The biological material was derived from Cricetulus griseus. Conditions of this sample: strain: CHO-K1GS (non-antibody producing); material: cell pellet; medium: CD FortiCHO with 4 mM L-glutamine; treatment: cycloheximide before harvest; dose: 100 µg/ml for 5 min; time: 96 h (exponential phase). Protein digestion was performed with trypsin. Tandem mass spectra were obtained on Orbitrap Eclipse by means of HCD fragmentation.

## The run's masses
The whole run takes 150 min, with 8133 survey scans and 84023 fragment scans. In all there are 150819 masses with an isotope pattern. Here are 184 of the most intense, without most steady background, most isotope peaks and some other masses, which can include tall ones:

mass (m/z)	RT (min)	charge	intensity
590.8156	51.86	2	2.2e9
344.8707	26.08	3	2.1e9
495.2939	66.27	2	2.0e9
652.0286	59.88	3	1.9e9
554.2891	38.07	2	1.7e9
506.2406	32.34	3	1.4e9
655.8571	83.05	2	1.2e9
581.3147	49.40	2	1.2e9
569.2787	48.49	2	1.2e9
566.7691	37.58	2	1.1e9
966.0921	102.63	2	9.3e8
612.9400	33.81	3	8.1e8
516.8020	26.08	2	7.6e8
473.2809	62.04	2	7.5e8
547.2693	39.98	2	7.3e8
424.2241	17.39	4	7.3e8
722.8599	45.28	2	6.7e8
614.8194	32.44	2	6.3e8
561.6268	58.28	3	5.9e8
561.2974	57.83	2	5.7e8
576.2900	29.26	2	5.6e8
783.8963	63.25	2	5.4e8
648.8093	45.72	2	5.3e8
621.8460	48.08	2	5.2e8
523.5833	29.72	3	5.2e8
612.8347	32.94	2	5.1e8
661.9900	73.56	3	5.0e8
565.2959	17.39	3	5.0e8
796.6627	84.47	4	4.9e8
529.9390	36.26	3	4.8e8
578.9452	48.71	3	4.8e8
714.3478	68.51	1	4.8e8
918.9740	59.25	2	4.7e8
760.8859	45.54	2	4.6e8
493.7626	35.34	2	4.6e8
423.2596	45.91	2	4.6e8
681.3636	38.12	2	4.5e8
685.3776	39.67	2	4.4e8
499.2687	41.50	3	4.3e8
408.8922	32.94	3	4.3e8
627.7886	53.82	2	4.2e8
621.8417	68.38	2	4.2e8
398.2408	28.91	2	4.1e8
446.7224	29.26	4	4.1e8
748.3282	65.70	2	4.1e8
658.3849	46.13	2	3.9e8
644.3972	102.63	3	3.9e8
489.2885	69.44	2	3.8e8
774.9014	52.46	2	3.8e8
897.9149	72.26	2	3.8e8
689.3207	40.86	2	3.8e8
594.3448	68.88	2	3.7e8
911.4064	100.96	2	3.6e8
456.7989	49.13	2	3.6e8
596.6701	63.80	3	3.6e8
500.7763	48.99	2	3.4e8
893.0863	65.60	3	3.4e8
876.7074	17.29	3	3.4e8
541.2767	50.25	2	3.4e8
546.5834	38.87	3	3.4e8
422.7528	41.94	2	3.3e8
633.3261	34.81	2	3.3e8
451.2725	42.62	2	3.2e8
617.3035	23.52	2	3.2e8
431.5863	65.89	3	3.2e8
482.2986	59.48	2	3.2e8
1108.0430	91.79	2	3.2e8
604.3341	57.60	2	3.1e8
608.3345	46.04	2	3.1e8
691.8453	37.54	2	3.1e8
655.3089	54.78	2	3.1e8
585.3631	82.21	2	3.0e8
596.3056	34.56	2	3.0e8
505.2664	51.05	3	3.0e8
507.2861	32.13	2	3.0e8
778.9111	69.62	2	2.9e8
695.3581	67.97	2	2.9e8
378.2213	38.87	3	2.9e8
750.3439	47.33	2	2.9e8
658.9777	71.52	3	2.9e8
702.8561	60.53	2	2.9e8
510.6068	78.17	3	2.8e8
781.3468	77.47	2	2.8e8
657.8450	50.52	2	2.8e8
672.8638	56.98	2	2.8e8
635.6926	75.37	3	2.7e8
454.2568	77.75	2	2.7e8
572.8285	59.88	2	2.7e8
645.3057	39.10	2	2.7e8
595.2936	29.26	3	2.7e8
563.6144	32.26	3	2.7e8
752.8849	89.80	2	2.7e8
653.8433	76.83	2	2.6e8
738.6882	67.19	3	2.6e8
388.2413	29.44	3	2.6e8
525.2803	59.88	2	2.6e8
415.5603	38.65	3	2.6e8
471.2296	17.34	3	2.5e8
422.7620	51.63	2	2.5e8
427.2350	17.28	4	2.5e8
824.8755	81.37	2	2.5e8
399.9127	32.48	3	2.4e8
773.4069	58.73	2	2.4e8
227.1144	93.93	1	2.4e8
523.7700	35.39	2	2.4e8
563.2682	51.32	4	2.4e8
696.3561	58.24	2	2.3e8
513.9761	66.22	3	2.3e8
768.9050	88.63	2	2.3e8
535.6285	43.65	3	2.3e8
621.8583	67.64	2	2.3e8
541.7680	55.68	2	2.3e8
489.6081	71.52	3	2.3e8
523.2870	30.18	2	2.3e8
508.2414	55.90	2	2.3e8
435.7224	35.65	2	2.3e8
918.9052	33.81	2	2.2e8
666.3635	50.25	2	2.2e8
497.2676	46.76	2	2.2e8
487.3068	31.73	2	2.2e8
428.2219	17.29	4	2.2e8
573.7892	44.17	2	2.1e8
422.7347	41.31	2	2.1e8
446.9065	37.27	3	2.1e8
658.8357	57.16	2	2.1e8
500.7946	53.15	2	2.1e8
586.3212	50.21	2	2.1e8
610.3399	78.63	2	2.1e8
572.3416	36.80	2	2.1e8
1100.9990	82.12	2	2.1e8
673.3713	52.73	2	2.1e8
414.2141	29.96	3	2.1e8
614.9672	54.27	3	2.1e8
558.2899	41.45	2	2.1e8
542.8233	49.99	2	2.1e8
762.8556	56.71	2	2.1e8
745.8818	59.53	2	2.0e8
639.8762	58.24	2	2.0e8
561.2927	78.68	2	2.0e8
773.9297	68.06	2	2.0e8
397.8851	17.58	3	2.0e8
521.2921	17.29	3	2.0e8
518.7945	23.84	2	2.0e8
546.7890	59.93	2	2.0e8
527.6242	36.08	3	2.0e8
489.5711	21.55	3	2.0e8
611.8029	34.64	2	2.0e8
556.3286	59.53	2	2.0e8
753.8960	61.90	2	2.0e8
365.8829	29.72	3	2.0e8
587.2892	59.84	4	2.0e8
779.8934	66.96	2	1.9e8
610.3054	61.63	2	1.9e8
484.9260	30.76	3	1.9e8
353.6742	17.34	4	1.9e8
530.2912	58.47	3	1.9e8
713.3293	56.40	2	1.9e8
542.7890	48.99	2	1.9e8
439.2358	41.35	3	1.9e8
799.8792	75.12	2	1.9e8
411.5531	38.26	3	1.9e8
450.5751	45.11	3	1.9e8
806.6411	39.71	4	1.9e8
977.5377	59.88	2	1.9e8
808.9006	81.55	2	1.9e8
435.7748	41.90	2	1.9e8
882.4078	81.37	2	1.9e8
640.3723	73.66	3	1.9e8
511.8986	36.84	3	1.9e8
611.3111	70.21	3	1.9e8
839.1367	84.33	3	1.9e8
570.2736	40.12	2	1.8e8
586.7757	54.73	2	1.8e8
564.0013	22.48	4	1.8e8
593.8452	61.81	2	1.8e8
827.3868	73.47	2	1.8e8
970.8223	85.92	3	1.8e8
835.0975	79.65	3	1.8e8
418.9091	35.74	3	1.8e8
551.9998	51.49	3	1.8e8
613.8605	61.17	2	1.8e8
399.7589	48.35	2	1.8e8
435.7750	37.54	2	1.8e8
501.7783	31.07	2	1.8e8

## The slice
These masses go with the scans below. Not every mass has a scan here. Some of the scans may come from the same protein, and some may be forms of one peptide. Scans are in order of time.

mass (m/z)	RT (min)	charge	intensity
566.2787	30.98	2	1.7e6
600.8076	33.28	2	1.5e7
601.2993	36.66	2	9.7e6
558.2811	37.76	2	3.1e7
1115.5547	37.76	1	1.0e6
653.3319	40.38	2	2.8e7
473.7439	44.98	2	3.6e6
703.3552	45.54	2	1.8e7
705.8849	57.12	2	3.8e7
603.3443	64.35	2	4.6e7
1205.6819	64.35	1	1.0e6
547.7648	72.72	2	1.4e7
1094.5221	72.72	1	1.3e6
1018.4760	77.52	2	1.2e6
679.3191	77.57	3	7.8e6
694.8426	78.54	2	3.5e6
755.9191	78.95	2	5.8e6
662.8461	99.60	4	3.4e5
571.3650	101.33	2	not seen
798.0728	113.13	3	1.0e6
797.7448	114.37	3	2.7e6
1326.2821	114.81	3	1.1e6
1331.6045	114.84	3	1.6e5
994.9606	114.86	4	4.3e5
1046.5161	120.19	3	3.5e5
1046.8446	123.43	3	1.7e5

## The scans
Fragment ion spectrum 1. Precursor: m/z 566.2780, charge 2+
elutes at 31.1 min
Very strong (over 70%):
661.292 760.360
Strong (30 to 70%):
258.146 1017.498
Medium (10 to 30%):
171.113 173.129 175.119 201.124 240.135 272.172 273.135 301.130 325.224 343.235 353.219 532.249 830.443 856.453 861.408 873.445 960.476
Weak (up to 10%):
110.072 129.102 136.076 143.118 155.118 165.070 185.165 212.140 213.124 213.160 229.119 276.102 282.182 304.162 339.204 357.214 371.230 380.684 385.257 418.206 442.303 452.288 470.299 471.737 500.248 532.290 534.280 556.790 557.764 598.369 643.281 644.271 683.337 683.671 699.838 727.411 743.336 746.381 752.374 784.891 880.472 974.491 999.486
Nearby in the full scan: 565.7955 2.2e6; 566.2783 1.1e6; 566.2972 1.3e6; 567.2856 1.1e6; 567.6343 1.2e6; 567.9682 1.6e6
Ions assigned: 175.119: y1 +R; 272.172: y2 +P; 385.257: y3 +I; 598.369: y5 +NV; 727.411: y6 +E; 856.453: y7 +E; 276.102: b2 +M[+15.9949]Q; 534.280: precursor-CH4SO^2; 557.764: precursor-NH3^2
Call: M[+15.9949]QEENVIPR - 90%
From: Leucine-rich PPR motif-containing protein, mitochondrial (Lrpprc, G3GV47)
Looks chimeric with: LGSLVENNER/2 at m/z 565.80, with 171.113: b2; 258.146: b3; 304.162: y2; 371.230: b4; 418.206: y3; 470.299: b5; 532.249: y4; 661.292: y5; 760.360: y6; 873.445: y7; 960.476: y8; 1017.498: y9

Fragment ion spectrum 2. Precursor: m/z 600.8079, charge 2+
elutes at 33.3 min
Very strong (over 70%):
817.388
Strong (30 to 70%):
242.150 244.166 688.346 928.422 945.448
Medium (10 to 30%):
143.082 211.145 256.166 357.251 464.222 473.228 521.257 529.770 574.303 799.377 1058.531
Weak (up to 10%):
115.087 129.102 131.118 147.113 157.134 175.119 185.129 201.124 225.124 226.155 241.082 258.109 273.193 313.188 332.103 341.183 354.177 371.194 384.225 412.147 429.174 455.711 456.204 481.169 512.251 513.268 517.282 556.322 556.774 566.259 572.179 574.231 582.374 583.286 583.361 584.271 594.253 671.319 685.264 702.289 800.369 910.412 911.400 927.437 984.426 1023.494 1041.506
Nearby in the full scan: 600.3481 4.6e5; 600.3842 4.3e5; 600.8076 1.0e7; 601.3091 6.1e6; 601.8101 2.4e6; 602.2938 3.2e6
Ions assigned: 147.113: y1 +K; 244.166: y2 +P; 357.251: y3 +L; 517.282: y4 +C[+57.0215]; 574.303: y5 +G; 688.346: y6 +N; 817.388: y7 +E; 945.448: y8 +Q; 473.228: y8^2; 1058.531: y9 +L; 529.770: y9^2; 143.082: b2 +AA; 256.166: b3 +L; 384.225: b4 +Q; 513.268: b5 +E; 129.102: y1-H2O; 226.155: y2-H2O; 671.319: y6-NH3; 799.377: y7-H2O; 800.369: y7-NH3; 927.437: y8-H2O; 928.422: y8-NH3; 464.222: y8-H2O^2; 1041.506: y9-NH3; 521.257: y9-NH3^2; 556.774: y10-NH3^2; 115.087: a2; 157.134: int AL-CO; 185.129: int AL; 211.145: int LP; 242.150: int LQ; 258.109: int QE; 313.188: int ALQ; 332.103: int NGC[+57.0215]; 371.194: int LQE; 429.174: int QENG
Call: AALQENGC[+57.0215]LPK - 99%
From: Leucine-rich PPR motif-containing protein, mitochondrial (Lrpprc, G3GV47)

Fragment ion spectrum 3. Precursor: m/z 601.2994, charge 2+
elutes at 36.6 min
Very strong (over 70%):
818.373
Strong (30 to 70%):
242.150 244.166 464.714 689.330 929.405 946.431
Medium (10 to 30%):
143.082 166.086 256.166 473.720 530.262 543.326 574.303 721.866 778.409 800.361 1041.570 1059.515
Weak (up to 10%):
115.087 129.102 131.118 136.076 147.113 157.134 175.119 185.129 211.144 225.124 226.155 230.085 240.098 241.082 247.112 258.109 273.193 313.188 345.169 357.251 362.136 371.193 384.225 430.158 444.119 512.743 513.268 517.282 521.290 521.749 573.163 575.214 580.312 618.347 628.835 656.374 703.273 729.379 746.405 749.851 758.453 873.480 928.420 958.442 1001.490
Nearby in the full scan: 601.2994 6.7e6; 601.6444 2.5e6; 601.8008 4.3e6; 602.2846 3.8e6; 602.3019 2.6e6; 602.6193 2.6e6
Relative to scan 2, this peptide measures about 0.98 Da heavier. Recurring here: that scan's b3, b4, b5, y1, y2, y3, y4 and y5. Moved by the same mass, divided by the ion's charge: that scan's y6 to 689.330, y7 to 818.373, y8 to 946.431, y8^2 to 473.720, y9 to 1059.515.
Ions assigned: 147.113: y1 +K; 244.166: y2 +P; 357.251: y3 +L; 517.282: y4 +C[+57.0215]; 574.303: y5 +G; 689.330: y6 +N[+0.9840]; 345.169: y6^2; 818.373: y7 +E; 946.431: y8 +Q; 473.720: y8^2; 1059.515: y9 +L; 530.262: y9^2; 143.082: b2 +AA; 256.166: b3 +L; 384.225: b4 +Q; 513.268: b5 +E; 129.102: y1-H2O; 226.155: y2-H2O; 800.361: y7-H2O; 928.420: y8-H2O; 929.405: y8-NH3; 464.714: y8-H2O^2; 521.749: y9-NH3^2; 115.087: a2; 157.134: int AL-CO; 185.129: int AL; 211.144: int LP; 240.098: int QE-H2O; 242.150: int LQ; 258.109: int QE; 313.188: int ALQ; 371.193: int LQE; 430.158: int QEN[+0.9840]G
Call: AALQEN[+0.9840]GC[+57.0215]LPK - 99%
From: Leucine-rich PPR motif-containing protein, mitochondrial (Lrpprc, G3GV47)

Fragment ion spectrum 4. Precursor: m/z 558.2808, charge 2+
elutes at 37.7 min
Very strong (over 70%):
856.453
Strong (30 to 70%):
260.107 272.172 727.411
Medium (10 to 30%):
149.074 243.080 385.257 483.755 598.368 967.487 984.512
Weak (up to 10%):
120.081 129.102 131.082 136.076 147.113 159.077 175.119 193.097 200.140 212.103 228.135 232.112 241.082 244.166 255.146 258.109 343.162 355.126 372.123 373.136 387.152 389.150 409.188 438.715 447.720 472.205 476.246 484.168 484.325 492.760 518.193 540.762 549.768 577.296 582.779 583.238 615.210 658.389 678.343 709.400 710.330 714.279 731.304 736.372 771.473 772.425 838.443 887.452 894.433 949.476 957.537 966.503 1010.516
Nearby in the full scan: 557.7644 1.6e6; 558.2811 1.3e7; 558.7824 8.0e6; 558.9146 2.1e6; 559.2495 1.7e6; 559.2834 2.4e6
Compared with scan 1, the neutral mass is about 15.99 Da lighter. Recurring here: scan 1's y1, y2, y3, y5, y6 and y7. Shifted by that mass: scan 1's b2 to 260.107.
Ions assigned: 175.119: y1 +R; 272.172: y2 +P; 385.257: y3 +I; 484.325: y4 +V; 598.368: y5 +N; 727.411: y6 +E; 856.453: y7 +E; 984.512: y8 +Q; 492.760: y8^2; 260.107: b2 +MQ; 389.150: b3 +E; 518.193: b4 +E; 731.304: b6 +NV; 255.146: y2-NH3; 709.400: y6-H2O; 838.443: y7-H2O; 966.503: y8-H2O; 967.487: y8-NH3; 483.755: y8-H2O^2; 243.080: b2-NH3; 372.123: b3-NH3; 615.210: b5-NH3; 714.279: b6-NH3; 232.112: a2; 549.768: precursor-NH3^2; 258.109: int QE; 343.162: int ENV; 355.126: int EEN-H2O; 373.136: int EEN; 387.152: int QEE; 472.205: int EENV
Call: MQEENVIPR - 99%
From: Leucine-rich PPR motif-containing protein, mitochondrial (Lrpprc, G3GV47)

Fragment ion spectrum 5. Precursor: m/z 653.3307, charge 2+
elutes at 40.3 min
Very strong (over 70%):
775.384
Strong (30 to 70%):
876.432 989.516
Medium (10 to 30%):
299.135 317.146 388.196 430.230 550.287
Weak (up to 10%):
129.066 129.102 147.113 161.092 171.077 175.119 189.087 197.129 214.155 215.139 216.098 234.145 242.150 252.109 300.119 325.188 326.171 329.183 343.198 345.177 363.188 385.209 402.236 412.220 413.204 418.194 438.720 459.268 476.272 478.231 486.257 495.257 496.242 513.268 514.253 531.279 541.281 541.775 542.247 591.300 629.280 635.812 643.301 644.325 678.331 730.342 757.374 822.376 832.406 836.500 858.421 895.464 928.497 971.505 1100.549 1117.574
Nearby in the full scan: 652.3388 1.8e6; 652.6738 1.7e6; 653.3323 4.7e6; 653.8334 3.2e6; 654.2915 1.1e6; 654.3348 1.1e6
Ions assigned: 147.113: y1 +K; 234.145: y2 +S; 363.188: y3 +E; 476.272: y4 +L; 591.300: y5 +D; 678.331: y6 +S; 775.384: y7 +P; 388.196: y7^2; 876.432: y8 +T; 438.720: y8^2; 989.516: y9 +L; 495.257: y9^2; 1117.574: y10 +Q; 189.087: b2 +TS; 317.146: b3 +Q; 430.230: b4 +L; 531.279: b5 +T; 129.102: y1-H2O; 345.177: y3-H2O; 757.374: y7-H2O; 858.421: y8-H2O; 971.505: y9-H2O; 486.257: y9-H2O^2; 1100.549: y10-NH3; 550.287: y10-H2O^2; 171.077: b2-H2O; 299.135: b3-H2O; 300.119: b3-NH3; 412.220: b4-H2O; 413.204: b4-NH3; 513.268: b5-H2O; 514.253: b5-NH3; 161.092: a2; 402.236: a4; 644.325: precursor-H2O^2; 197.129: int LT-H2O; 214.155: int QL-CO; 215.139: int LT; 216.098: int SQ; 242.150: int QL; 325.188: int QLT-H2O; 329.183: int SQL; 343.198: int QLT; 542.247: int PSDLE; 629.280: int PSDLES
Call: TSQLTPSDLESK - 99%
From: Leucine-rich PPR motif-containing protein, mitochondrial (Lrpprc, G3GV47)

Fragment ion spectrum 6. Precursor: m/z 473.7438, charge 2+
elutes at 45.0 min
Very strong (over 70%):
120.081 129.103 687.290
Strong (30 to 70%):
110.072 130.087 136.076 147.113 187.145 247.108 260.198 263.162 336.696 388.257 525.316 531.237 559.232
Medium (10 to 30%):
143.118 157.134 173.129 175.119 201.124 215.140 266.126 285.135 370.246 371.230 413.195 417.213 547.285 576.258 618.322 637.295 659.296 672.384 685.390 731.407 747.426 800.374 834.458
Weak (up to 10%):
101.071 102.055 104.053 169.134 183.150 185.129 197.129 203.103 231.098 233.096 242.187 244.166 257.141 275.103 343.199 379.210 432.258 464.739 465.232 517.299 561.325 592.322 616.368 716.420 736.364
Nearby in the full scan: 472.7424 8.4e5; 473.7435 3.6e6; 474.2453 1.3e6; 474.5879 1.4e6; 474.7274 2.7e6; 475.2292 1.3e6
Ions assigned: 147.113: y1 +K; 260.198: y2 +L; 388.257: y3 +Q; 525.316: y4 +H; 263.162: y4^2; 672.384: y5 +F; 336.696: y5^2; 275.103: b2 +[-17.0265]-QY; 559.232: b4 +FH; 687.290: b5 +Q; 800.374: b6 +L; 129.103: y1-H2O; 130.087: y1-NH3; 242.187: y2-H2O; 370.246: y3-H2O; 371.230: y3-NH3; 247.108: a2; 531.237: a4; 659.296: a5; 464.739: precursor-H2O^2; 465.232: precursor-NH3^2; 257.141: int FH-CO; 266.126: int HQ; 285.135: int FH; 379.210: int HQL; 413.195: int FHQ; 576.258: int YFHQ; 101.071: imm Q; 110.072: imm H; 120.081: imm F; 136.076: imm Y
Call: [-17.0265]-QYFHQLK - 99%
From: Leucine-rich PPR motif-containing protein, mitochondrial (Lrpprc, G3GV47)

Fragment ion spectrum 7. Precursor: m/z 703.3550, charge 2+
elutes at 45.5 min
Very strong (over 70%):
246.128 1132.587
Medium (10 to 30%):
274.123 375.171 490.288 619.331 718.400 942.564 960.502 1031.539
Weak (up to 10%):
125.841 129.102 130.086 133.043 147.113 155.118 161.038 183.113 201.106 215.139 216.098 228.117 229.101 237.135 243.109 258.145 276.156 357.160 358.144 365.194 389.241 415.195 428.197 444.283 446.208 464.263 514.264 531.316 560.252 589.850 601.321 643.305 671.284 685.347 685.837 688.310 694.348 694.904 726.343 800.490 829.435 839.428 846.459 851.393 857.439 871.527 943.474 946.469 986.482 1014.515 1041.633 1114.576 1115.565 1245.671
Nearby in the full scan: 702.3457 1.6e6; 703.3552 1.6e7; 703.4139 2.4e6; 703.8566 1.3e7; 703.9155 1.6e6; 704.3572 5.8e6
Ions assigned: 147.113: y1 +K; 276.156: y2 +E; 389.241: y3 +L; 490.288: y4 +T; 619.331: y5 +E; 718.400: y6 +V; 846.459: y7 +Q; 960.502: y8 +N; 1031.539: y9 +A; 1132.587: y10 +T; 1245.671: y11 +I; 274.123: b2 +C[+57.0215]I; 375.171: b3 +T; 446.208: b4 +A; 560.252: b5 +N; 688.310: b6 +Q; 129.102: y1-H2O; 130.086: y1-NH3; 258.145: y2-H2O; 601.321: y5-H2O; 829.435: y7-NH3; 943.474: y8-NH3; 1014.515: y9-NH3; 1114.576: y10-H2O; 1115.565: y10-NH3; 357.160: b3-H2O; 428.197: b4-H2O; 671.284: b6-NH3; 133.043: a1; 246.128: a2; 694.348: precursor-H2O^2; 215.139: int IT; 243.109: int NQ; 415.195: int TANQ
Call: C[+57.0215]ITANQVETLEK - 99%
From: Leucine-rich PPR motif-containing protein, mitochondrial (Lrpprc, G3GV47)

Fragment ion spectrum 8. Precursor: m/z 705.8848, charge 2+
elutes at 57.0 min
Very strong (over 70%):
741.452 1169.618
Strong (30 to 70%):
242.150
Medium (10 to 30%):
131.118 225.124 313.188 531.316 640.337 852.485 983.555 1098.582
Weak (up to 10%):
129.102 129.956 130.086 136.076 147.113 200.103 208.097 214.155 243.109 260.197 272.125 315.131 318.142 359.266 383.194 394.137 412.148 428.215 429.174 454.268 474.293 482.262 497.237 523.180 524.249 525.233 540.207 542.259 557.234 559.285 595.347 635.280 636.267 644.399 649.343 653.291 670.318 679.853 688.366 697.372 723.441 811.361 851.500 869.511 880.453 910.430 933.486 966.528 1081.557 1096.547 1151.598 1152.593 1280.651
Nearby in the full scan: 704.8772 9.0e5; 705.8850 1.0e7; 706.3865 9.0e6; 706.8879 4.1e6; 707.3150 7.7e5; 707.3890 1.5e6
Ions assigned: 147.113: y1 +K; 260.197: y2 +L; 359.266: y3 +V; 474.293: y4 +D; 531.316: y5 +G; 644.399: y6 +I; 741.452: y7 +P; 869.511: y8 +Q; 983.555: y9 +N; 1098.582: y10 +D; 1169.618: y11 +A; 649.343: y12^2 +Q; 242.150: b2 +LQ; 313.188: b3 +A; 428.215: b4 +D; 542.259: b5 +N; 670.318: b6 +Q; 880.453: b8 +PI; 129.102: y1-H2O; 130.086: y1-NH3; 723.441: y7-H2O; 851.500: y8-H2O; 852.485: y8-NH3; 966.528: y9-NH3; 1081.557: y10-NH3; 1151.598: y11-H2O; 1152.593: y11-NH3; 1280.651: y12-NH3; 640.337: y12-H2O^2; 225.124: b2-NH3; 524.249: b5-H2O; 525.233: b5-NH3; 653.291: b6-NH3; 214.155: a2; 697.372: precursor-NH3^2; 200.103: int QA; 243.109: int NQ; 272.125: int GDV; 315.131: int QAD; 383.194: int PIGD; 429.174: int QADN; 482.262: int PIGDV; 595.347: int PIGDVL
Call: LQADNQPIGDVLK - 99%
From: Leucine-rich PPR motif-containing protein, mitochondrial (Lrpprc, G3GV47)

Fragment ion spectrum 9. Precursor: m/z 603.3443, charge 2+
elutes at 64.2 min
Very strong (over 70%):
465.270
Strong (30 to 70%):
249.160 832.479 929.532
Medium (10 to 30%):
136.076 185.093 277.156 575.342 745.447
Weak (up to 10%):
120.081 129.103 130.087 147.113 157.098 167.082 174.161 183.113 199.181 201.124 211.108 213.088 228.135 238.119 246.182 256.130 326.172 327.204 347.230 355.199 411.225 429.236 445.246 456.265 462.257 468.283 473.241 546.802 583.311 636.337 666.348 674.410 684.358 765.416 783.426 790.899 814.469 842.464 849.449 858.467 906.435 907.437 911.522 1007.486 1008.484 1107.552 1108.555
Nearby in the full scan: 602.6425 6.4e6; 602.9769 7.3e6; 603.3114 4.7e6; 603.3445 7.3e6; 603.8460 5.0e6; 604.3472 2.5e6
Ions assigned: 147.113: y1 +K; 246.182: y2 +V; 347.230: y3 +T; 462.257: y4 +D; 575.342: y5 +L; 674.410: y6 +V; 745.447: y7 +A; 832.479: y8 +S; 929.532: y9 +P; 465.270: y9^2; 546.802: y10^2 +Y; 277.156: b2 +LY; 129.103: y1-H2O; 130.087: y1-NH3; 814.469: y8-H2O; 911.522: y9-H2O; 456.265: y9-H2O^2; 249.160: a2; 157.098: int PS-CO; 167.082: int PS-H2O; 183.113: int TV-H2O; 185.093: int PS; 201.124: int TV; 238.119: int PSA-H2O; 256.130: int PSA; 355.199: int PSAV; 429.236: int VLDT; 468.283: int PSAVL; 583.311: int PSAVLD; 136.076: imm Y
Call: LYPSAVLDTVK - 99%
From: Leucine-rich PPR motif-containing protein, mitochondrial (Lrpprc, G3GV47)

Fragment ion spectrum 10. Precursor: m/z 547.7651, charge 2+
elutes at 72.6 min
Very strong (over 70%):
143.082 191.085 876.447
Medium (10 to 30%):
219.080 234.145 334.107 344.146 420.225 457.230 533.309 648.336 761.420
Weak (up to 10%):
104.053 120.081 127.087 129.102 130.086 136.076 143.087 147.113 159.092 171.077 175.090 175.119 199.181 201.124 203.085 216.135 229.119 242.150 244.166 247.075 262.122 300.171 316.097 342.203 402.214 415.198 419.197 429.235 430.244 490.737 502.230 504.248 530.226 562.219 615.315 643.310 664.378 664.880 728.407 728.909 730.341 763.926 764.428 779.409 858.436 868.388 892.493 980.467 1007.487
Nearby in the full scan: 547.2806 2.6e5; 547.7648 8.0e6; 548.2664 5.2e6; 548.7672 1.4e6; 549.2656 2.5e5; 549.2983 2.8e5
Ions assigned: 147.113: y1 +K; 234.145: y2 +S; 420.225: y3 +W; 533.309: y4 +L; 648.336: y5 +D; 761.420: y6 +I; 876.447: y7 +D; 1007.487: y8 +M; 504.248: y8^2; 219.080: b2 +SM; 334.107: b3 +D; 562.219: b5 +ID; 129.102: y1-H2O; 130.086: y1-NH3; 216.135: y2-H2O; 402.214: y3-H2O; 858.436: y7-H2O; 316.097: b3-H2O; 191.085: a2; 201.124: int DI-CO; 229.119: int DI; 247.075: int MD; 300.171: int LW; 342.203: int IDL; 344.146: int DID; 415.198: int DLW; 457.230: int DIDL; 502.230: int DLWS; 104.053: imm M; 159.092: imm W
Call: SMDIDLWSK - 99%
From: Leucine-rich PPR motif-containing protein, mitochondrial (Lrpprc, G3GV47)

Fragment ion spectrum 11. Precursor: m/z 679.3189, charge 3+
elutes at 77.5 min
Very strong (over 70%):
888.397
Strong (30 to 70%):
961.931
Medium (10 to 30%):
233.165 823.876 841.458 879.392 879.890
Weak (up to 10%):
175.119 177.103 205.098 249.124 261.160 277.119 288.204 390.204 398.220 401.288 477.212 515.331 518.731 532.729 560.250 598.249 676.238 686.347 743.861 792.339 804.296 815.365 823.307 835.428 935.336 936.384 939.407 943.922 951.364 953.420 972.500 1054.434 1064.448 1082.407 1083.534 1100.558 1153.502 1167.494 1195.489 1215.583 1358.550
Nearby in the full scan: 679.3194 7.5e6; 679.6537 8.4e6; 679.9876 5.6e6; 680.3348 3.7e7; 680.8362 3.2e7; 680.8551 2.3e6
Ions assigned: 175.119: y1 +R; 288.204: y2 +L; 401.288: y3 +L; 515.331: y4 +N; 841.458: y6 +YY; 972.500: y7 +M; 1100.558: y8 +Q; 1215.583: y9 +D; 686.347: y10^2 +R; 743.861: y11^2 +D; 823.876: y12^2 +C[+57.0215]; 888.397: y13^2 +E; 961.931: y14^2 +F; 261.160: b2 +LF; 390.204: b3 +E; 936.384: b7; 1064.448: b8 +Q; 532.729: b8^2; 1195.489: b9 +M; 598.249: b9^2; 1358.550: b10 +Y; 1083.534: y8-NH3; 815.365: y12-NH3^2; 879.392: y13-H2O^2; 879.890: y13-NH3^2; 953.420: y14-NH3^2; 233.165: a2; 1167.494: a9; 249.124: int FE-CO; 277.119: int FE
Call: LFEC[+57.0215]DRDQMYYNLLR - 99%
From: Leucine-rich PPR motif-containing protein, mitochondrial (Lrpprc, G3GV47)

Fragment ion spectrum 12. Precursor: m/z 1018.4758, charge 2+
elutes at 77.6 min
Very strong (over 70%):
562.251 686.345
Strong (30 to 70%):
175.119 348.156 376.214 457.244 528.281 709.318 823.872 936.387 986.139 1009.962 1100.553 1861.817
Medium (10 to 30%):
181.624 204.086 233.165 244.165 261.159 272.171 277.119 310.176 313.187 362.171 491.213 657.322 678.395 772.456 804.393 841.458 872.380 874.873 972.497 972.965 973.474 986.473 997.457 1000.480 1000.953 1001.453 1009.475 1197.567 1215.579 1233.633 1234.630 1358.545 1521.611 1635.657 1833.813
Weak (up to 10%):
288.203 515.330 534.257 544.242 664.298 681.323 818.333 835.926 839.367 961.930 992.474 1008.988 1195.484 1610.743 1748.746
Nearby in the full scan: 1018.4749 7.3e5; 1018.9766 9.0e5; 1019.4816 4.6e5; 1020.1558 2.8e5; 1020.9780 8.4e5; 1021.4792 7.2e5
Same neutral mass as scan 11, at another charge and at about the same time. Shared peaks include scan 11's y4, y6, y7, y8, y9, y10^2, y12^2 and y14^2.
Ions assigned: 175.119: y1 +R; 288.203: y2 +L; 515.330: y4 +NL; 678.395: y5 +Y; 841.458: y6 +Y; 972.497: y7 +M; 1100.553: y8 +Q; 1215.579: y9 +D; 686.345: y10^2 +R; 823.872: y12^2 +C[+57.0215]D; 961.930: y14^2 +FE; 261.159: b2 +LF; 936.387: b7; 1195.484: b9 +QM; 1358.545: b10 +Y; 1521.611: b11 +Y; 1635.657: b12 +N; 818.333: b12^2; 1748.746: b13 +L; 874.873: b13^2; 1861.817: b14 +L; 1197.567: y9-H2O; 233.165: a2; 1009.475: precursor-H2O^2; 1009.962: precursor-NH3^2; 277.119: int FE
Call: LFEC[+57.0215]DRDQMYYNLLR - 99%
From: Leucine-rich PPR motif-containing protein, mitochondrial (Lrpprc, G3GV47)

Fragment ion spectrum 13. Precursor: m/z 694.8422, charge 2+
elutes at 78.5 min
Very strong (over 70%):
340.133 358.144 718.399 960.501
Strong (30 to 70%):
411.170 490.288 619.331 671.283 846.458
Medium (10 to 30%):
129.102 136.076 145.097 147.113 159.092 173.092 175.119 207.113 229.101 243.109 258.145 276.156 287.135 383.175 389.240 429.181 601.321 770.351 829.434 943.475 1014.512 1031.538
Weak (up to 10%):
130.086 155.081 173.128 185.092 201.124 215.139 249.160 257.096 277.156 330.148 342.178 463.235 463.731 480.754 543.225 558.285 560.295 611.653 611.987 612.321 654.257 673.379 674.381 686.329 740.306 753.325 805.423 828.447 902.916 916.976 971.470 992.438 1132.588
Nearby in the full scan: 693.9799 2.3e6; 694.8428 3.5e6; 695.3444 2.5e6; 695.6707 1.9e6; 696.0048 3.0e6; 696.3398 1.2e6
Compared with scan 7, this peptide measures about 17.03 Da lighter. Recurring here: scan 7's y3, y4, y5, y6, y7, y8, y9 and y10. Moved by the same mass: that scan's b2 to 257.096, b3 to 358.144, b4 to 429.181, b5 to 543.225, b6 to 671.283.
Ions assigned: 147.113: y1 +K; 276.156: y2 +E; 389.240: y3 +L; 490.288: y4 +T; 619.331: y5 +E; 718.399: y6 +V; 846.458: y7 +Q; 960.501: y8 +N; 480.754: y8^2; 1031.538: y9 +A; 1132.588: y10 +T; 257.096: b2 +C[+39.9949]I; 358.144: b3 +T; 429.181: b4 +A; 543.225: b5 +N; 671.283: b6 +Q; 770.351: b7 +V; 129.102: y1-H2O; 130.086: y1-NH3; 258.145: y2-H2O; 601.321: y5-H2O; 828.447: y7-H2O; 829.434: y7-NH3; 943.475: y8-NH3; 1014.512: y9-NH3; 558.285: y10-NH3^2; 340.133: b3-H2O; 411.170: b4-H2O; 654.257: b6-NH3; 753.325: b7-NH3; 229.101: a2; 330.148: a3; 686.329: precursor-NH3^2; 145.097: int TA-CO; 155.081: int TA-H2O; 173.092: int TA; 215.139: int IT; 243.109: int NQ; 287.135: int TAN; 342.178: int NQV
Call: C[+39.9949]ITANQVETLEK - 75%; else something unlisted - 25%
From: Leucine-rich PPR motif-containing protein, mitochondrial (Lrpprc, G3GV47), if the peptide is right

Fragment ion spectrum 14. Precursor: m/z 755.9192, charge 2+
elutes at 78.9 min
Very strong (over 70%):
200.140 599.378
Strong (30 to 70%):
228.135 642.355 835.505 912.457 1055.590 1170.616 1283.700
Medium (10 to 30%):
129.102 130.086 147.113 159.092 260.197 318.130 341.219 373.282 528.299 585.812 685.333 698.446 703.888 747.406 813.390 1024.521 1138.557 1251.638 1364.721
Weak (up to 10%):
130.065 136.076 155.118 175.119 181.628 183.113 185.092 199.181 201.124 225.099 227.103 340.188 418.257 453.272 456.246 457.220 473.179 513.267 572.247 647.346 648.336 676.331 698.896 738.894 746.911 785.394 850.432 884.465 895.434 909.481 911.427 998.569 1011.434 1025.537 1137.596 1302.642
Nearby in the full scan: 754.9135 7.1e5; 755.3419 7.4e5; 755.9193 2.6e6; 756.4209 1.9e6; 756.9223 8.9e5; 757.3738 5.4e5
Ions assigned: 147.113: y1 +K; 260.197: y2 +I; 373.282: y3 +L; 599.378: y5 +PE; 698.446: y6 +V; 835.505: y7 +H; 418.257: y7^2; 998.569: y8 +Y; 1055.590: y9 +G; 528.299: y9^2; 1170.616: y10 +D; 585.812: y10^2; 1283.700: y11 +L; 642.355: y11^2; 698.896: y12^2 +L; 228.135: b2 +NL; 341.219: b3 +L; 456.246: b4 +D; 513.267: b5 +G; 676.331: b6 +Y; 813.390: b7 +H; 912.457: b8 +V; 1138.557: b10 +PE; 1251.638: b11 +L; 1364.721: b12 +I; 129.102: y1-H2O; 130.086: y1-NH3; 895.434: b8-NH3; 200.140: a2; 648.336: a6; 785.394: a7; 884.465: a8; 746.911: precursor-H2O^2; 747.406: precursor-NH3^2; 227.103: int PE; 340.188: int PEL; 453.272: int PELI; 457.220: int GYHV; 473.179: int DGYH; 136.076: imm Y
Call: NLLDGYHVPELIK - 99%
From: Leucine-rich PPR motif-containing protein, mitochondrial (Lrpprc, G3GV47)

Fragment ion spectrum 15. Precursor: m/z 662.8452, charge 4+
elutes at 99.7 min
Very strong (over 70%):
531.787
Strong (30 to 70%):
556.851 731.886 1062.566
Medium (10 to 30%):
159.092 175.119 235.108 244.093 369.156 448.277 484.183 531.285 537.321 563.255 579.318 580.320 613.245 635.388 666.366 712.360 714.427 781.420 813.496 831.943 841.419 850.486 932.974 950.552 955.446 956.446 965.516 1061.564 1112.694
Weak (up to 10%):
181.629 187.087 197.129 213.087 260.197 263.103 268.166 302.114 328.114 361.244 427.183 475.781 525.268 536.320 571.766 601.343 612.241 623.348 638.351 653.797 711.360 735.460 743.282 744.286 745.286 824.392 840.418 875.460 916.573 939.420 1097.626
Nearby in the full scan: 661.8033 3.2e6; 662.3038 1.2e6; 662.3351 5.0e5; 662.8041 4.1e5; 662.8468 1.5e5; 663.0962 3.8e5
Ions assigned: 175.119: y1 +R; 601.343: y6; 714.427: y7 +L; 813.496: y8 +V; 950.552: y9 +H; 475.781: y9^2; 1097.626: y10 +F; 666.366: y12^2 +SF; 731.886: y13^2 +M; 781.420: y14^2 +V; 831.943: y15^2 +T; 875.460: y16^2 +S; 932.974: y17^2 +D; 525.268: b5-H2O; 638.351: b6-H2O
Call: EKDVAIQDSTVMSFFHVLNGAALR - 99%
From: Leucine-rich PPR motif-containing protein, mitochondrial (Lrpprc, G3GV47)

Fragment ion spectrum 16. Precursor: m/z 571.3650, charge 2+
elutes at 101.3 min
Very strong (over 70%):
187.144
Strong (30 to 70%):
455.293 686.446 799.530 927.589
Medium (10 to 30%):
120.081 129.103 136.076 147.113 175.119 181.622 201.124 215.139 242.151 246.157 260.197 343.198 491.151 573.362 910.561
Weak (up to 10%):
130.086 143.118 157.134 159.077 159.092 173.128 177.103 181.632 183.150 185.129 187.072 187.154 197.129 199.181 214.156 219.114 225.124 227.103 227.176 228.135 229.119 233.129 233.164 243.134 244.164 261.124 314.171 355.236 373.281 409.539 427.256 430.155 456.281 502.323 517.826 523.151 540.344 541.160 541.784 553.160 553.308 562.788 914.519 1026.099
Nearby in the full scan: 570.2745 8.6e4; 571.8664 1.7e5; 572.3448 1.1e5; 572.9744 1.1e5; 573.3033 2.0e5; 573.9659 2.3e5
Ions assigned: 147.113: y1 +K; 260.197: y2 +L; 373.281: y3 +I; 502.323: y4 +E; 573.362: y5 +A; 686.446: y6 +L; 799.530: y7 +L; 927.589: y8 +Q; 215.139: b2 +TL; 343.198: b3 +Q; 456.281: b4 +L; 129.103: y1-H2O; 130.086: y1-NH3; 910.561: y8-NH3; 455.293: y8-H2O^2; 197.129: b2-H2O; 187.144: a2; 157.134: int LA-CO; 185.129: int LA; 199.181: int LL-CO; 214.156: int LQ-CO; 225.124: int EI-H2O; 227.176: int LL; 242.151: int LQ; 243.134: int EI; 314.171: int LAE; 355.236: int LQL; 427.256: int LLAE
Call: TLQLLAEILK - 99%
From: Leucine-rich PPR motif-containing protein, mitochondrial (Lrpprc, G3GV47)

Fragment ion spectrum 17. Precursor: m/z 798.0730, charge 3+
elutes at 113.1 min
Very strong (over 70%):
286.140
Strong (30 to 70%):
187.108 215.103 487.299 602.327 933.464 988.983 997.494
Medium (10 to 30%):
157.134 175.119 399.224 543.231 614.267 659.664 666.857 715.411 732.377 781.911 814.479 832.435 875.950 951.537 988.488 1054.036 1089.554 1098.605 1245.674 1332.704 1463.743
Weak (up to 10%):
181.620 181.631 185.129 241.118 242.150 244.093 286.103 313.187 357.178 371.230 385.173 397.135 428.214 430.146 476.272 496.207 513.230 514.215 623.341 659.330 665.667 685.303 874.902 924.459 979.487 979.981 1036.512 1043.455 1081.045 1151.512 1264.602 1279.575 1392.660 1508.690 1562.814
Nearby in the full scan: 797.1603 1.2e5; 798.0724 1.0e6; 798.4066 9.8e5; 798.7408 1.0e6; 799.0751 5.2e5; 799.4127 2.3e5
Ions assigned: 175.119: y1 +R; 487.299: y5; 602.327: y6 +N[+0.9840]; 715.411: y7 +L; 814.479: y8 +V; 951.537: y9 +H; 476.272: y9^2; 1098.605: y10 +F; 1245.674: y11 +F; 623.341: y11^2; 1332.704: y12 +S; 666.857: y12^2; 1463.743: y13 +M; 732.377: y13^2; 1562.814: y14 +V; 781.911: y14^2; 832.435: y15^2 +T; 875.950: y16^2 +S; 933.464: y17^2 +D; 997.494: y18^2 +Q; 1054.036: y19^2 +I; 1089.554: y20^2 +A; 215.103: b2 +DV; 286.140: b3 +A; 399.224: b4 +I; 924.459: y17-H2O^2; 988.488: y18-H2O^2; 988.983: y18-NH3^2; 1081.045: y20-NH3^2; 187.108: a2; 371.230: a4; 157.134: int AI-CO; 185.129: int AI; 242.150: int IQ; 244.093: int QD; 313.187: int AIQ; 357.178: int IQD; 428.214: int AIQD
Call: DVAIQDSTVMSFFHVLN[+0.9840]GAALR - 99%
From: Leucine-rich PPR motif-containing protein, mitochondrial (Lrpprc, G3GV47)

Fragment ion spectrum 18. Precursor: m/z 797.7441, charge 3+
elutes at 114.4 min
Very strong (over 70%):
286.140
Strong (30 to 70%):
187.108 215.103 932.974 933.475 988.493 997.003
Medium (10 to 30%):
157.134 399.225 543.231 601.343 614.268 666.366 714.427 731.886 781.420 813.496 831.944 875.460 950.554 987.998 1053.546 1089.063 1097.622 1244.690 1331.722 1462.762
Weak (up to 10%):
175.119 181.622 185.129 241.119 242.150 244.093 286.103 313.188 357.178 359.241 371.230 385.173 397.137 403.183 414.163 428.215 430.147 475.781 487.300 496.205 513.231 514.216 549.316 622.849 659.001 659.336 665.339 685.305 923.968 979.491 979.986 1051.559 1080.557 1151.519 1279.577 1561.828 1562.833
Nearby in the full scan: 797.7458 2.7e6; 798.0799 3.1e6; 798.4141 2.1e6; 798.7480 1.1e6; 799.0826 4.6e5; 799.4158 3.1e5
Compared with scan 17, the neutral mass is about 0.99 Da lighter. Shared peaks include that scan's b2, b3, b4, y1 and y5. Shifted by that mass, divided by the ion's charge: scan 17's y6 to 601.343, y7 to 714.427, y8 to 813.496, y9 to 950.554, y9^2 to 475.781.
Ions assigned: 175.119: y1 +R; 359.241: y3 +AL; 487.300: y5 +GA; 601.343: y6 +N; 714.427: y7 +L; 813.496: y8 +V; 950.554: y9 +H; 475.781: y9^2; 1097.622: y10 +F; 549.316: y10^2; 1244.690: y11 +F; 622.849: y11^2; 1331.722: y12 +S; 666.366: y12^2; 1462.762: y13 +M; 731.886: y13^2; 1561.828: y14 +V; 781.420: y14^2; 831.944: y15^2 +T; 875.460: y16^2 +S; 932.974: y17^2 +D; 997.003: y18^2 +Q; 1053.546: y19^2 +I; 1089.063: y20^2 +A; 215.103: b2 +DV; 286.140: b3 +A; 399.225: b4 +I; 923.968: y17-H2O^2; 987.998: y18-H2O^2; 988.493: y18-NH3^2; 1080.557: y20-NH3^2; 187.108: a2; 371.230: a4; 157.134: int AI-CO; 185.129: int AI; 242.150: int IQ; 244.093: int QD; 313.188: int AIQ; 357.178: int IQD; 403.183: int DSTV; 428.215: int AIQD; 933.475: y17^2 13C; 1562.833: y14 13C
Call: DVAIQDSTVMSFFHVLNGAALR - 99%
From: Leucine-rich PPR motif-containing protein, mitochondrial (Lrpprc, G3GV47)

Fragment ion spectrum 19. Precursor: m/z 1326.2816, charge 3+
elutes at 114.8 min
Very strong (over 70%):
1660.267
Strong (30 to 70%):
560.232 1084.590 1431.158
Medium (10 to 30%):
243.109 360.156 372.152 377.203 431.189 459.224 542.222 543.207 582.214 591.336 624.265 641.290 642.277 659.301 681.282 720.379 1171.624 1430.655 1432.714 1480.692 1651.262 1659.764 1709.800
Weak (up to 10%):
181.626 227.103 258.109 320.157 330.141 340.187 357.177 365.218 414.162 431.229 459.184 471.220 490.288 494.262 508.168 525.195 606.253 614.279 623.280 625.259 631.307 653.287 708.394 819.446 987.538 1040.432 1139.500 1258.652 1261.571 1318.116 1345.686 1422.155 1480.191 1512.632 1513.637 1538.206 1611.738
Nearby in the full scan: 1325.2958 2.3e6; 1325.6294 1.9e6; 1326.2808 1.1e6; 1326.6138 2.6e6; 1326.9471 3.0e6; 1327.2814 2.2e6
Ions assigned: 377.203: y3 +TEK; 490.288: y4 +I; 591.336: y5 +T; 720.379: y6 +E; 819.446: y7 +V; 987.538: y9 +PA; 1084.590: y10 +P; 1171.624: y11 +S; 1258.652: y12 +S; 1345.686: y13 +S; 1432.714: y14 +S; 1430.655: y26^2; 1480.191: y27^2 +V; 1659.764: y30^2 +PFD; 431.189: b4; 560.232: b5 +E; 659.301: b6 +V; 1422.155: y26-NH3^2; 1651.262: y30-NH3^2; 414.162: b4-NH3; 542.222: b5-H2O; 543.207: b5-NH3; 641.290: b6-H2O; 642.277: b6-NH3; 631.307: a6; 227.103: int PE; 243.109: int NQ; 258.109: int QE; 330.141: int SNQ; 340.187: int PEL; 357.177: int QEV; 360.156: int PFD; 365.218: int PPAV; 372.152: int NQE; 459.184: int SNQE; 459.224: int VPFD; 471.220: int NQEV; 494.262: int PPAVE; 1431.158: y26^2 13C
Call: TSNQEVPFDVPELWFEDDSSSLSSSSPPAVETITEK and a sodium ion in place of a proton (+21.982 Da), position not fixed by the fragments - 40%; else something unlisted - 60%
From: Leucine-rich PPR motif-containing protein, mitochondrial (Lrpprc, G3GV47), if the peptide is right

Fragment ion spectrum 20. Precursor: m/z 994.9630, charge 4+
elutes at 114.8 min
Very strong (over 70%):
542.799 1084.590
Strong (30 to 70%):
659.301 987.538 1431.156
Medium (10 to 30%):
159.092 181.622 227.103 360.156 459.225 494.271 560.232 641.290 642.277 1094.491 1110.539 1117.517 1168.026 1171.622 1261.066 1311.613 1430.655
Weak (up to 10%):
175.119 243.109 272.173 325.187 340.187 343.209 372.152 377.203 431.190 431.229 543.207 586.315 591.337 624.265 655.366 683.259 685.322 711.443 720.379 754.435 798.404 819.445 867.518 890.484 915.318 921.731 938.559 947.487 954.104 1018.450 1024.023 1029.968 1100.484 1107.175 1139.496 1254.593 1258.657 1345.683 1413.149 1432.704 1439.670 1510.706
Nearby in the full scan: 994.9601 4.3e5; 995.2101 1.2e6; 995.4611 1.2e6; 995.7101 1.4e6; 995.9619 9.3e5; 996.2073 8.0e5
Ions assigned: 377.203: y3 +TEK; 591.337: y5 +TI; 720.379: y6 +E; 819.445: y7 +V; 890.484: y8 +A; 987.538: y9 +P; 494.271: y9^2; 1084.590: y10 +P; 542.799: y10^2; 1171.622: y11 +S; 586.315: y11^2; 1258.657: y12 +S; 1345.683: y13 +S; 1029.968: y20^2; 1094.491: y21^2 +E; 1168.026: y22^2 +F; 1261.066: y23^2 +W; 1430.655: y26^2 +PEL; 431.190: b4; 560.232: b5 +E; 659.301: b6 +V; 1018.450: b9 +PFD; 1117.517: b10 +V; 543.207: b5-NH3; 641.290: b6-H2O; 642.277: b6-NH3; 1100.484: b10-NH3; 1439.670: b13-NH3; 227.103: int PE; 243.109: int NQ; 340.187: int PEL; 360.156: int PFD; 372.152: int NQE; 459.225: int VPFD; 685.322: int PFDVPE; 159.092: imm W; 1431.156: y26^2 13C
Call: TSNQEVPFDVPELWFEDDSSSLSSSSPPAVETITEK with a sodium ion in place of a proton (+21.982 Da); the site is not settled - 90%
From: Leucine-rich PPR motif-containing protein, mitochondrial (Lrpprc, G3GV47)

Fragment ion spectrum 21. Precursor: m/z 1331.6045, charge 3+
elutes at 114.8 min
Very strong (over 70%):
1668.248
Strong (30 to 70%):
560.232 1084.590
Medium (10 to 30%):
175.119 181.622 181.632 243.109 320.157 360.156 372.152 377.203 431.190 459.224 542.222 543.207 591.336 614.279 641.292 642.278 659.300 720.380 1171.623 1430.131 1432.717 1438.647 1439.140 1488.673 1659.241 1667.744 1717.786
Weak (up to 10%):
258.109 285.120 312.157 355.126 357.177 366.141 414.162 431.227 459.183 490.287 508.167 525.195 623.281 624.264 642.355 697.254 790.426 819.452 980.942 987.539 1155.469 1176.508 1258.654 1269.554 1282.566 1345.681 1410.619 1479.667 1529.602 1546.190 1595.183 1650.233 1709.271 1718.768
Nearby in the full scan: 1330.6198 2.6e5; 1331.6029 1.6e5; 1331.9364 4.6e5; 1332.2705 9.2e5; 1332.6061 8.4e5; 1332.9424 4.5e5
Ions assigned: 377.203: y3 +TEK; 490.287: y4 +I; 591.336: y5 +T; 720.380: y6 +E; 819.452: y7 +V; 987.539: y9 +PA; 1084.590: y10 +P; 1171.623: y11 +S; 1258.654: y12 +S; 1345.681: y13 +S; 1432.717: y14 +S; 1438.647: y26^2; 1667.744: y30^2; 431.190: b4; 560.232: b5 +E; 659.300: b6 +V; 1430.131: y26-NH3^2; 1479.667: y27-NH3^2; 1659.241: y30-NH3^2; 285.120: b3-H2O; 414.162: b4-NH3; 542.222: b5-H2O; 543.207: b5-NH3; 641.292: b6-H2O; 642.278: b6-NH3; 243.109: int NQ; 258.109: int QE; 312.157: int DVP; 357.177: int QEV; 360.156: int PFD; 372.152: int NQE; 459.183: int SNQE; 459.224: int VPFD; 1439.140: y26^2 13C
Call: TSNQEVPFDVPELWFEDDSSSLSSSSPPAVETITEK with a potassium ion in place of a proton (+37.956 Da); the site is not settled - 40%; else something unlisted - 60%
From: Leucine-rich PPR motif-containing protein, mitochondrial (Lrpprc, G3GV47), if the peptide is right

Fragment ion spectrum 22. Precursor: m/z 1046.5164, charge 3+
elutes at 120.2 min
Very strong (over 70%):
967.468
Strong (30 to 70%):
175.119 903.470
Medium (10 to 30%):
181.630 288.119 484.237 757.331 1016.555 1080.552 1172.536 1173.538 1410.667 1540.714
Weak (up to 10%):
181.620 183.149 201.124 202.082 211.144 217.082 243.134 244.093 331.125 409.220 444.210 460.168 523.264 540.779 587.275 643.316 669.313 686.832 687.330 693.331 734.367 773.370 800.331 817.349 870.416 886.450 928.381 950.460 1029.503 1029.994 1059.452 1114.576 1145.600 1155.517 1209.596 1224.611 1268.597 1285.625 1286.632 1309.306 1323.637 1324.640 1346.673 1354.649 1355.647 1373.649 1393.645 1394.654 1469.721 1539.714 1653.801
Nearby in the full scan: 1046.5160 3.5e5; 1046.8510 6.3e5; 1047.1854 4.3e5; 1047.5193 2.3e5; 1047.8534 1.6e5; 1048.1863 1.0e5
Ions assigned: 175.119: y1 +R; 409.220: y3 +SF; 523.264: y4 +N; 757.331: y6 +SM[+15.9949]; 870.416: y7 +L; 967.468: y8 +P; 484.237: y8^2; 1080.552: y9 +L; 540.779: y9^2; 1209.596: y10 +E; 1323.637: y11 +N; 1410.667: y12 +S; 1539.714: y13 +E; 217.082: b2 +SE; 288.119: b3 +A; 817.349: b8; 1059.452: b10 +QN; 1172.536: b11 +I; 1285.625: b12 +L; 693.331: y6-CH4SO; 903.470: y8-CH4SO; 1016.555: y9-CH4SO; 1145.600: y10-CH4SO; 1346.673: y12-CH4SO; 1393.645: y12-NH3; 800.331: b8-NH3; 928.381: b9-NH3; 1155.517: b11-NH3; 1268.597: b12-NH3; 1354.649: b13-H2O; 183.149: int LP-CO; 201.124: int LS; 202.082: int SN; 211.144: int LP; 243.134: int LE; 244.093: int NE; 331.125: int ESN; 444.210: int LESN; 460.168: int ESNE; 1173.538: b11 13C; 1286.632: b12 13C; 1324.640: y11 13C; 1394.654: y12-NH3 13C; 1540.714: y13 13C
Call: SEAMNGNLQNILSLLESNELPLSM[+15.9949]NSFR - 99%
From: Leucine-rich PPR motif-containing protein, mitochondrial (Lrpprc, G3GV47)

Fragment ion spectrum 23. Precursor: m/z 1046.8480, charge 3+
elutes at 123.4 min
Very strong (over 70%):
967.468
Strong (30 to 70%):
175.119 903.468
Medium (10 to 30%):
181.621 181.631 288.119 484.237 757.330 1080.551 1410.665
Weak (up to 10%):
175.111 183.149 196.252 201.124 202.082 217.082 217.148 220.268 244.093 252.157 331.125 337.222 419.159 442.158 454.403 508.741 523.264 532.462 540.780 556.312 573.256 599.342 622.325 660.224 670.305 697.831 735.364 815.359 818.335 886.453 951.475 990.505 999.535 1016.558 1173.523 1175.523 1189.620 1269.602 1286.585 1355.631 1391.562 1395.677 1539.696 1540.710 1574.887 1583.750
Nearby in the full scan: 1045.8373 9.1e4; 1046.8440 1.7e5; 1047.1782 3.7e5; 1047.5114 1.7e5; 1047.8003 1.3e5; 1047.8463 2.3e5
Against scan 22, the neutral mass is about 0.99 Da heavier. Recurring here: that scan's y1, y4, y6, y8, y8^2, y9, y9^2 and y12. Moved by the same mass: that scan's b8 to 818.335, b11 to 1173.523.
Ions assigned: 175.119: y1 +R; 523.264: y4 +NSF; 757.330: y6 +SM[+15.9949]; 967.468: y8 +PL; 484.237: y8^2; 1080.551: y9 +L; 540.780: y9^2; 1410.665: y12 +SNE; 217.082: b2 +SE; 288.119: b3 +A; 419.159: b4 +M; 818.335: b8; 1173.523: b11 +QNI; 903.468: y8-CH4SO; 1016.558: y9-CH4SO; 1355.631: b13-H2O; 201.124: int LS; 202.082: int SN; 244.093: int NE; 331.125: int ESN
Call: SEAMN[+0.9840]GNLQNILSLLESNELPLSM[+15.9949]NSFR - 75%; else SEAMNGN[+0.9840]LQNILSLLESNELPLSM[+15.9949]NSFR - 15%
The doubt is over which residue is modified.
From: Leucine-rich PPR motif-containing protein, mitochondrial (Lrpprc, G3GV47)

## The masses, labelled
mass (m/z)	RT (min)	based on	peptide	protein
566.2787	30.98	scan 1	M[+15.9949]QEENVIPR	Lrpprc
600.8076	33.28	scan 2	AALQENGC[+57.0215]LPK	Lrpprc
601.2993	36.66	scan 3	AALQEN[+0.9840]GC[+57.0215]LPK	Lrpprc
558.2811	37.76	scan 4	MQEENVIPR	Lrpprc
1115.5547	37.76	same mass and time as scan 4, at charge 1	MQEENVIPR	Lrpprc
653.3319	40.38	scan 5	TSQLTPSDLESK	Lrpprc
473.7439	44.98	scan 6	[-17.0265]-QYFHQLK	Lrpprc
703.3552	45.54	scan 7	C[+57.0215]ITANQVETLEK	Lrpprc
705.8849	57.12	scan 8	LQADNQPIGDVLK	Lrpprc
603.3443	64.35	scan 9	LYPSAVLDTVK	Lrpprc
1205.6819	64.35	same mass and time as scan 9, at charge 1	LYPSAVLDTVK	Lrpprc
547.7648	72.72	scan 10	SMDIDLWSK	Lrpprc
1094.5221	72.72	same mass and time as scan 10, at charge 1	SMDIDLWSK	Lrpprc
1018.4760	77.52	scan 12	LFEC[+57.0215]DRDQMYYNLLR	Lrpprc
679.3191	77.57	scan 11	LFEC[+57.0215]DRDQMYYNLLR	Lrpprc
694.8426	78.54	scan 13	C[+39.9949]ITANQVETLEK (uncertain)	Lrpprc, if the peptide is right
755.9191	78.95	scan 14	NLLDGYHVPELIK	Lrpprc
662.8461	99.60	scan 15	EKDVAIQDSTVMSFFHVLNGAALR	Lrpprc
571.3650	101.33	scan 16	TLQLLAEILK	Lrpprc
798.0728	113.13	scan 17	DVAIQDSTVMSFFHVLN[+0.9840]GAALR	Lrpprc
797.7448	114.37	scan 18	DVAIQDSTVMSFFHVLNGAALR	Lrpprc
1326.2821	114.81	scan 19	TSNQEVPFDVPELWFEDDSSSLSSSSPPAVETITEK + a sodium ion in place of a proton (+21.982 Da) (site open) (only a guess)	Lrpprc, if the peptide is right
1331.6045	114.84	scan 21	TSNQEVPFDVPELWFEDDSSSLSSSSPPAVETITEK, carrying a potassium ion in place of a proton (+37.956 Da) at an undetermined site (only a guess)	Lrpprc, if the peptide is right
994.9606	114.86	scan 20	TSNQEVPFDVPELWFEDDSSSLSSSSPPAVETITEK, carrying a sodium ion in place of a proton (+21.982 Da) at an undetermined site	Lrpprc
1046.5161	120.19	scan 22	SEAMNGNLQNILSLLESNELPLSM[+15.9949]NSFR	Lrpprc
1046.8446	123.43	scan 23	SEAMN[+0.9840]GNLQNILSLLESNELPLSM[+15.9949]NSFR (site uncertain)	Lrpprc

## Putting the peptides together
- Scans 1, 2, 3, 4, 5, 6, 7, 8, 9, 10, 11, 12, 14, 15, 16, 17, 18, 20, 22 and 23: 15 peptides of Leucine-rich PPR motif-containing protein, mitochondrial (Lrpprc, G3GV47). These scans cover residues 492-502, 513-540, 550-558, 605-611, 627-639, 655-666, 670-682, 739-749, 775-798, 929-940, 948-962, 980-988 and 991-1036 of its 1392 residues. Scans 13, 19 and 21 may belong here too.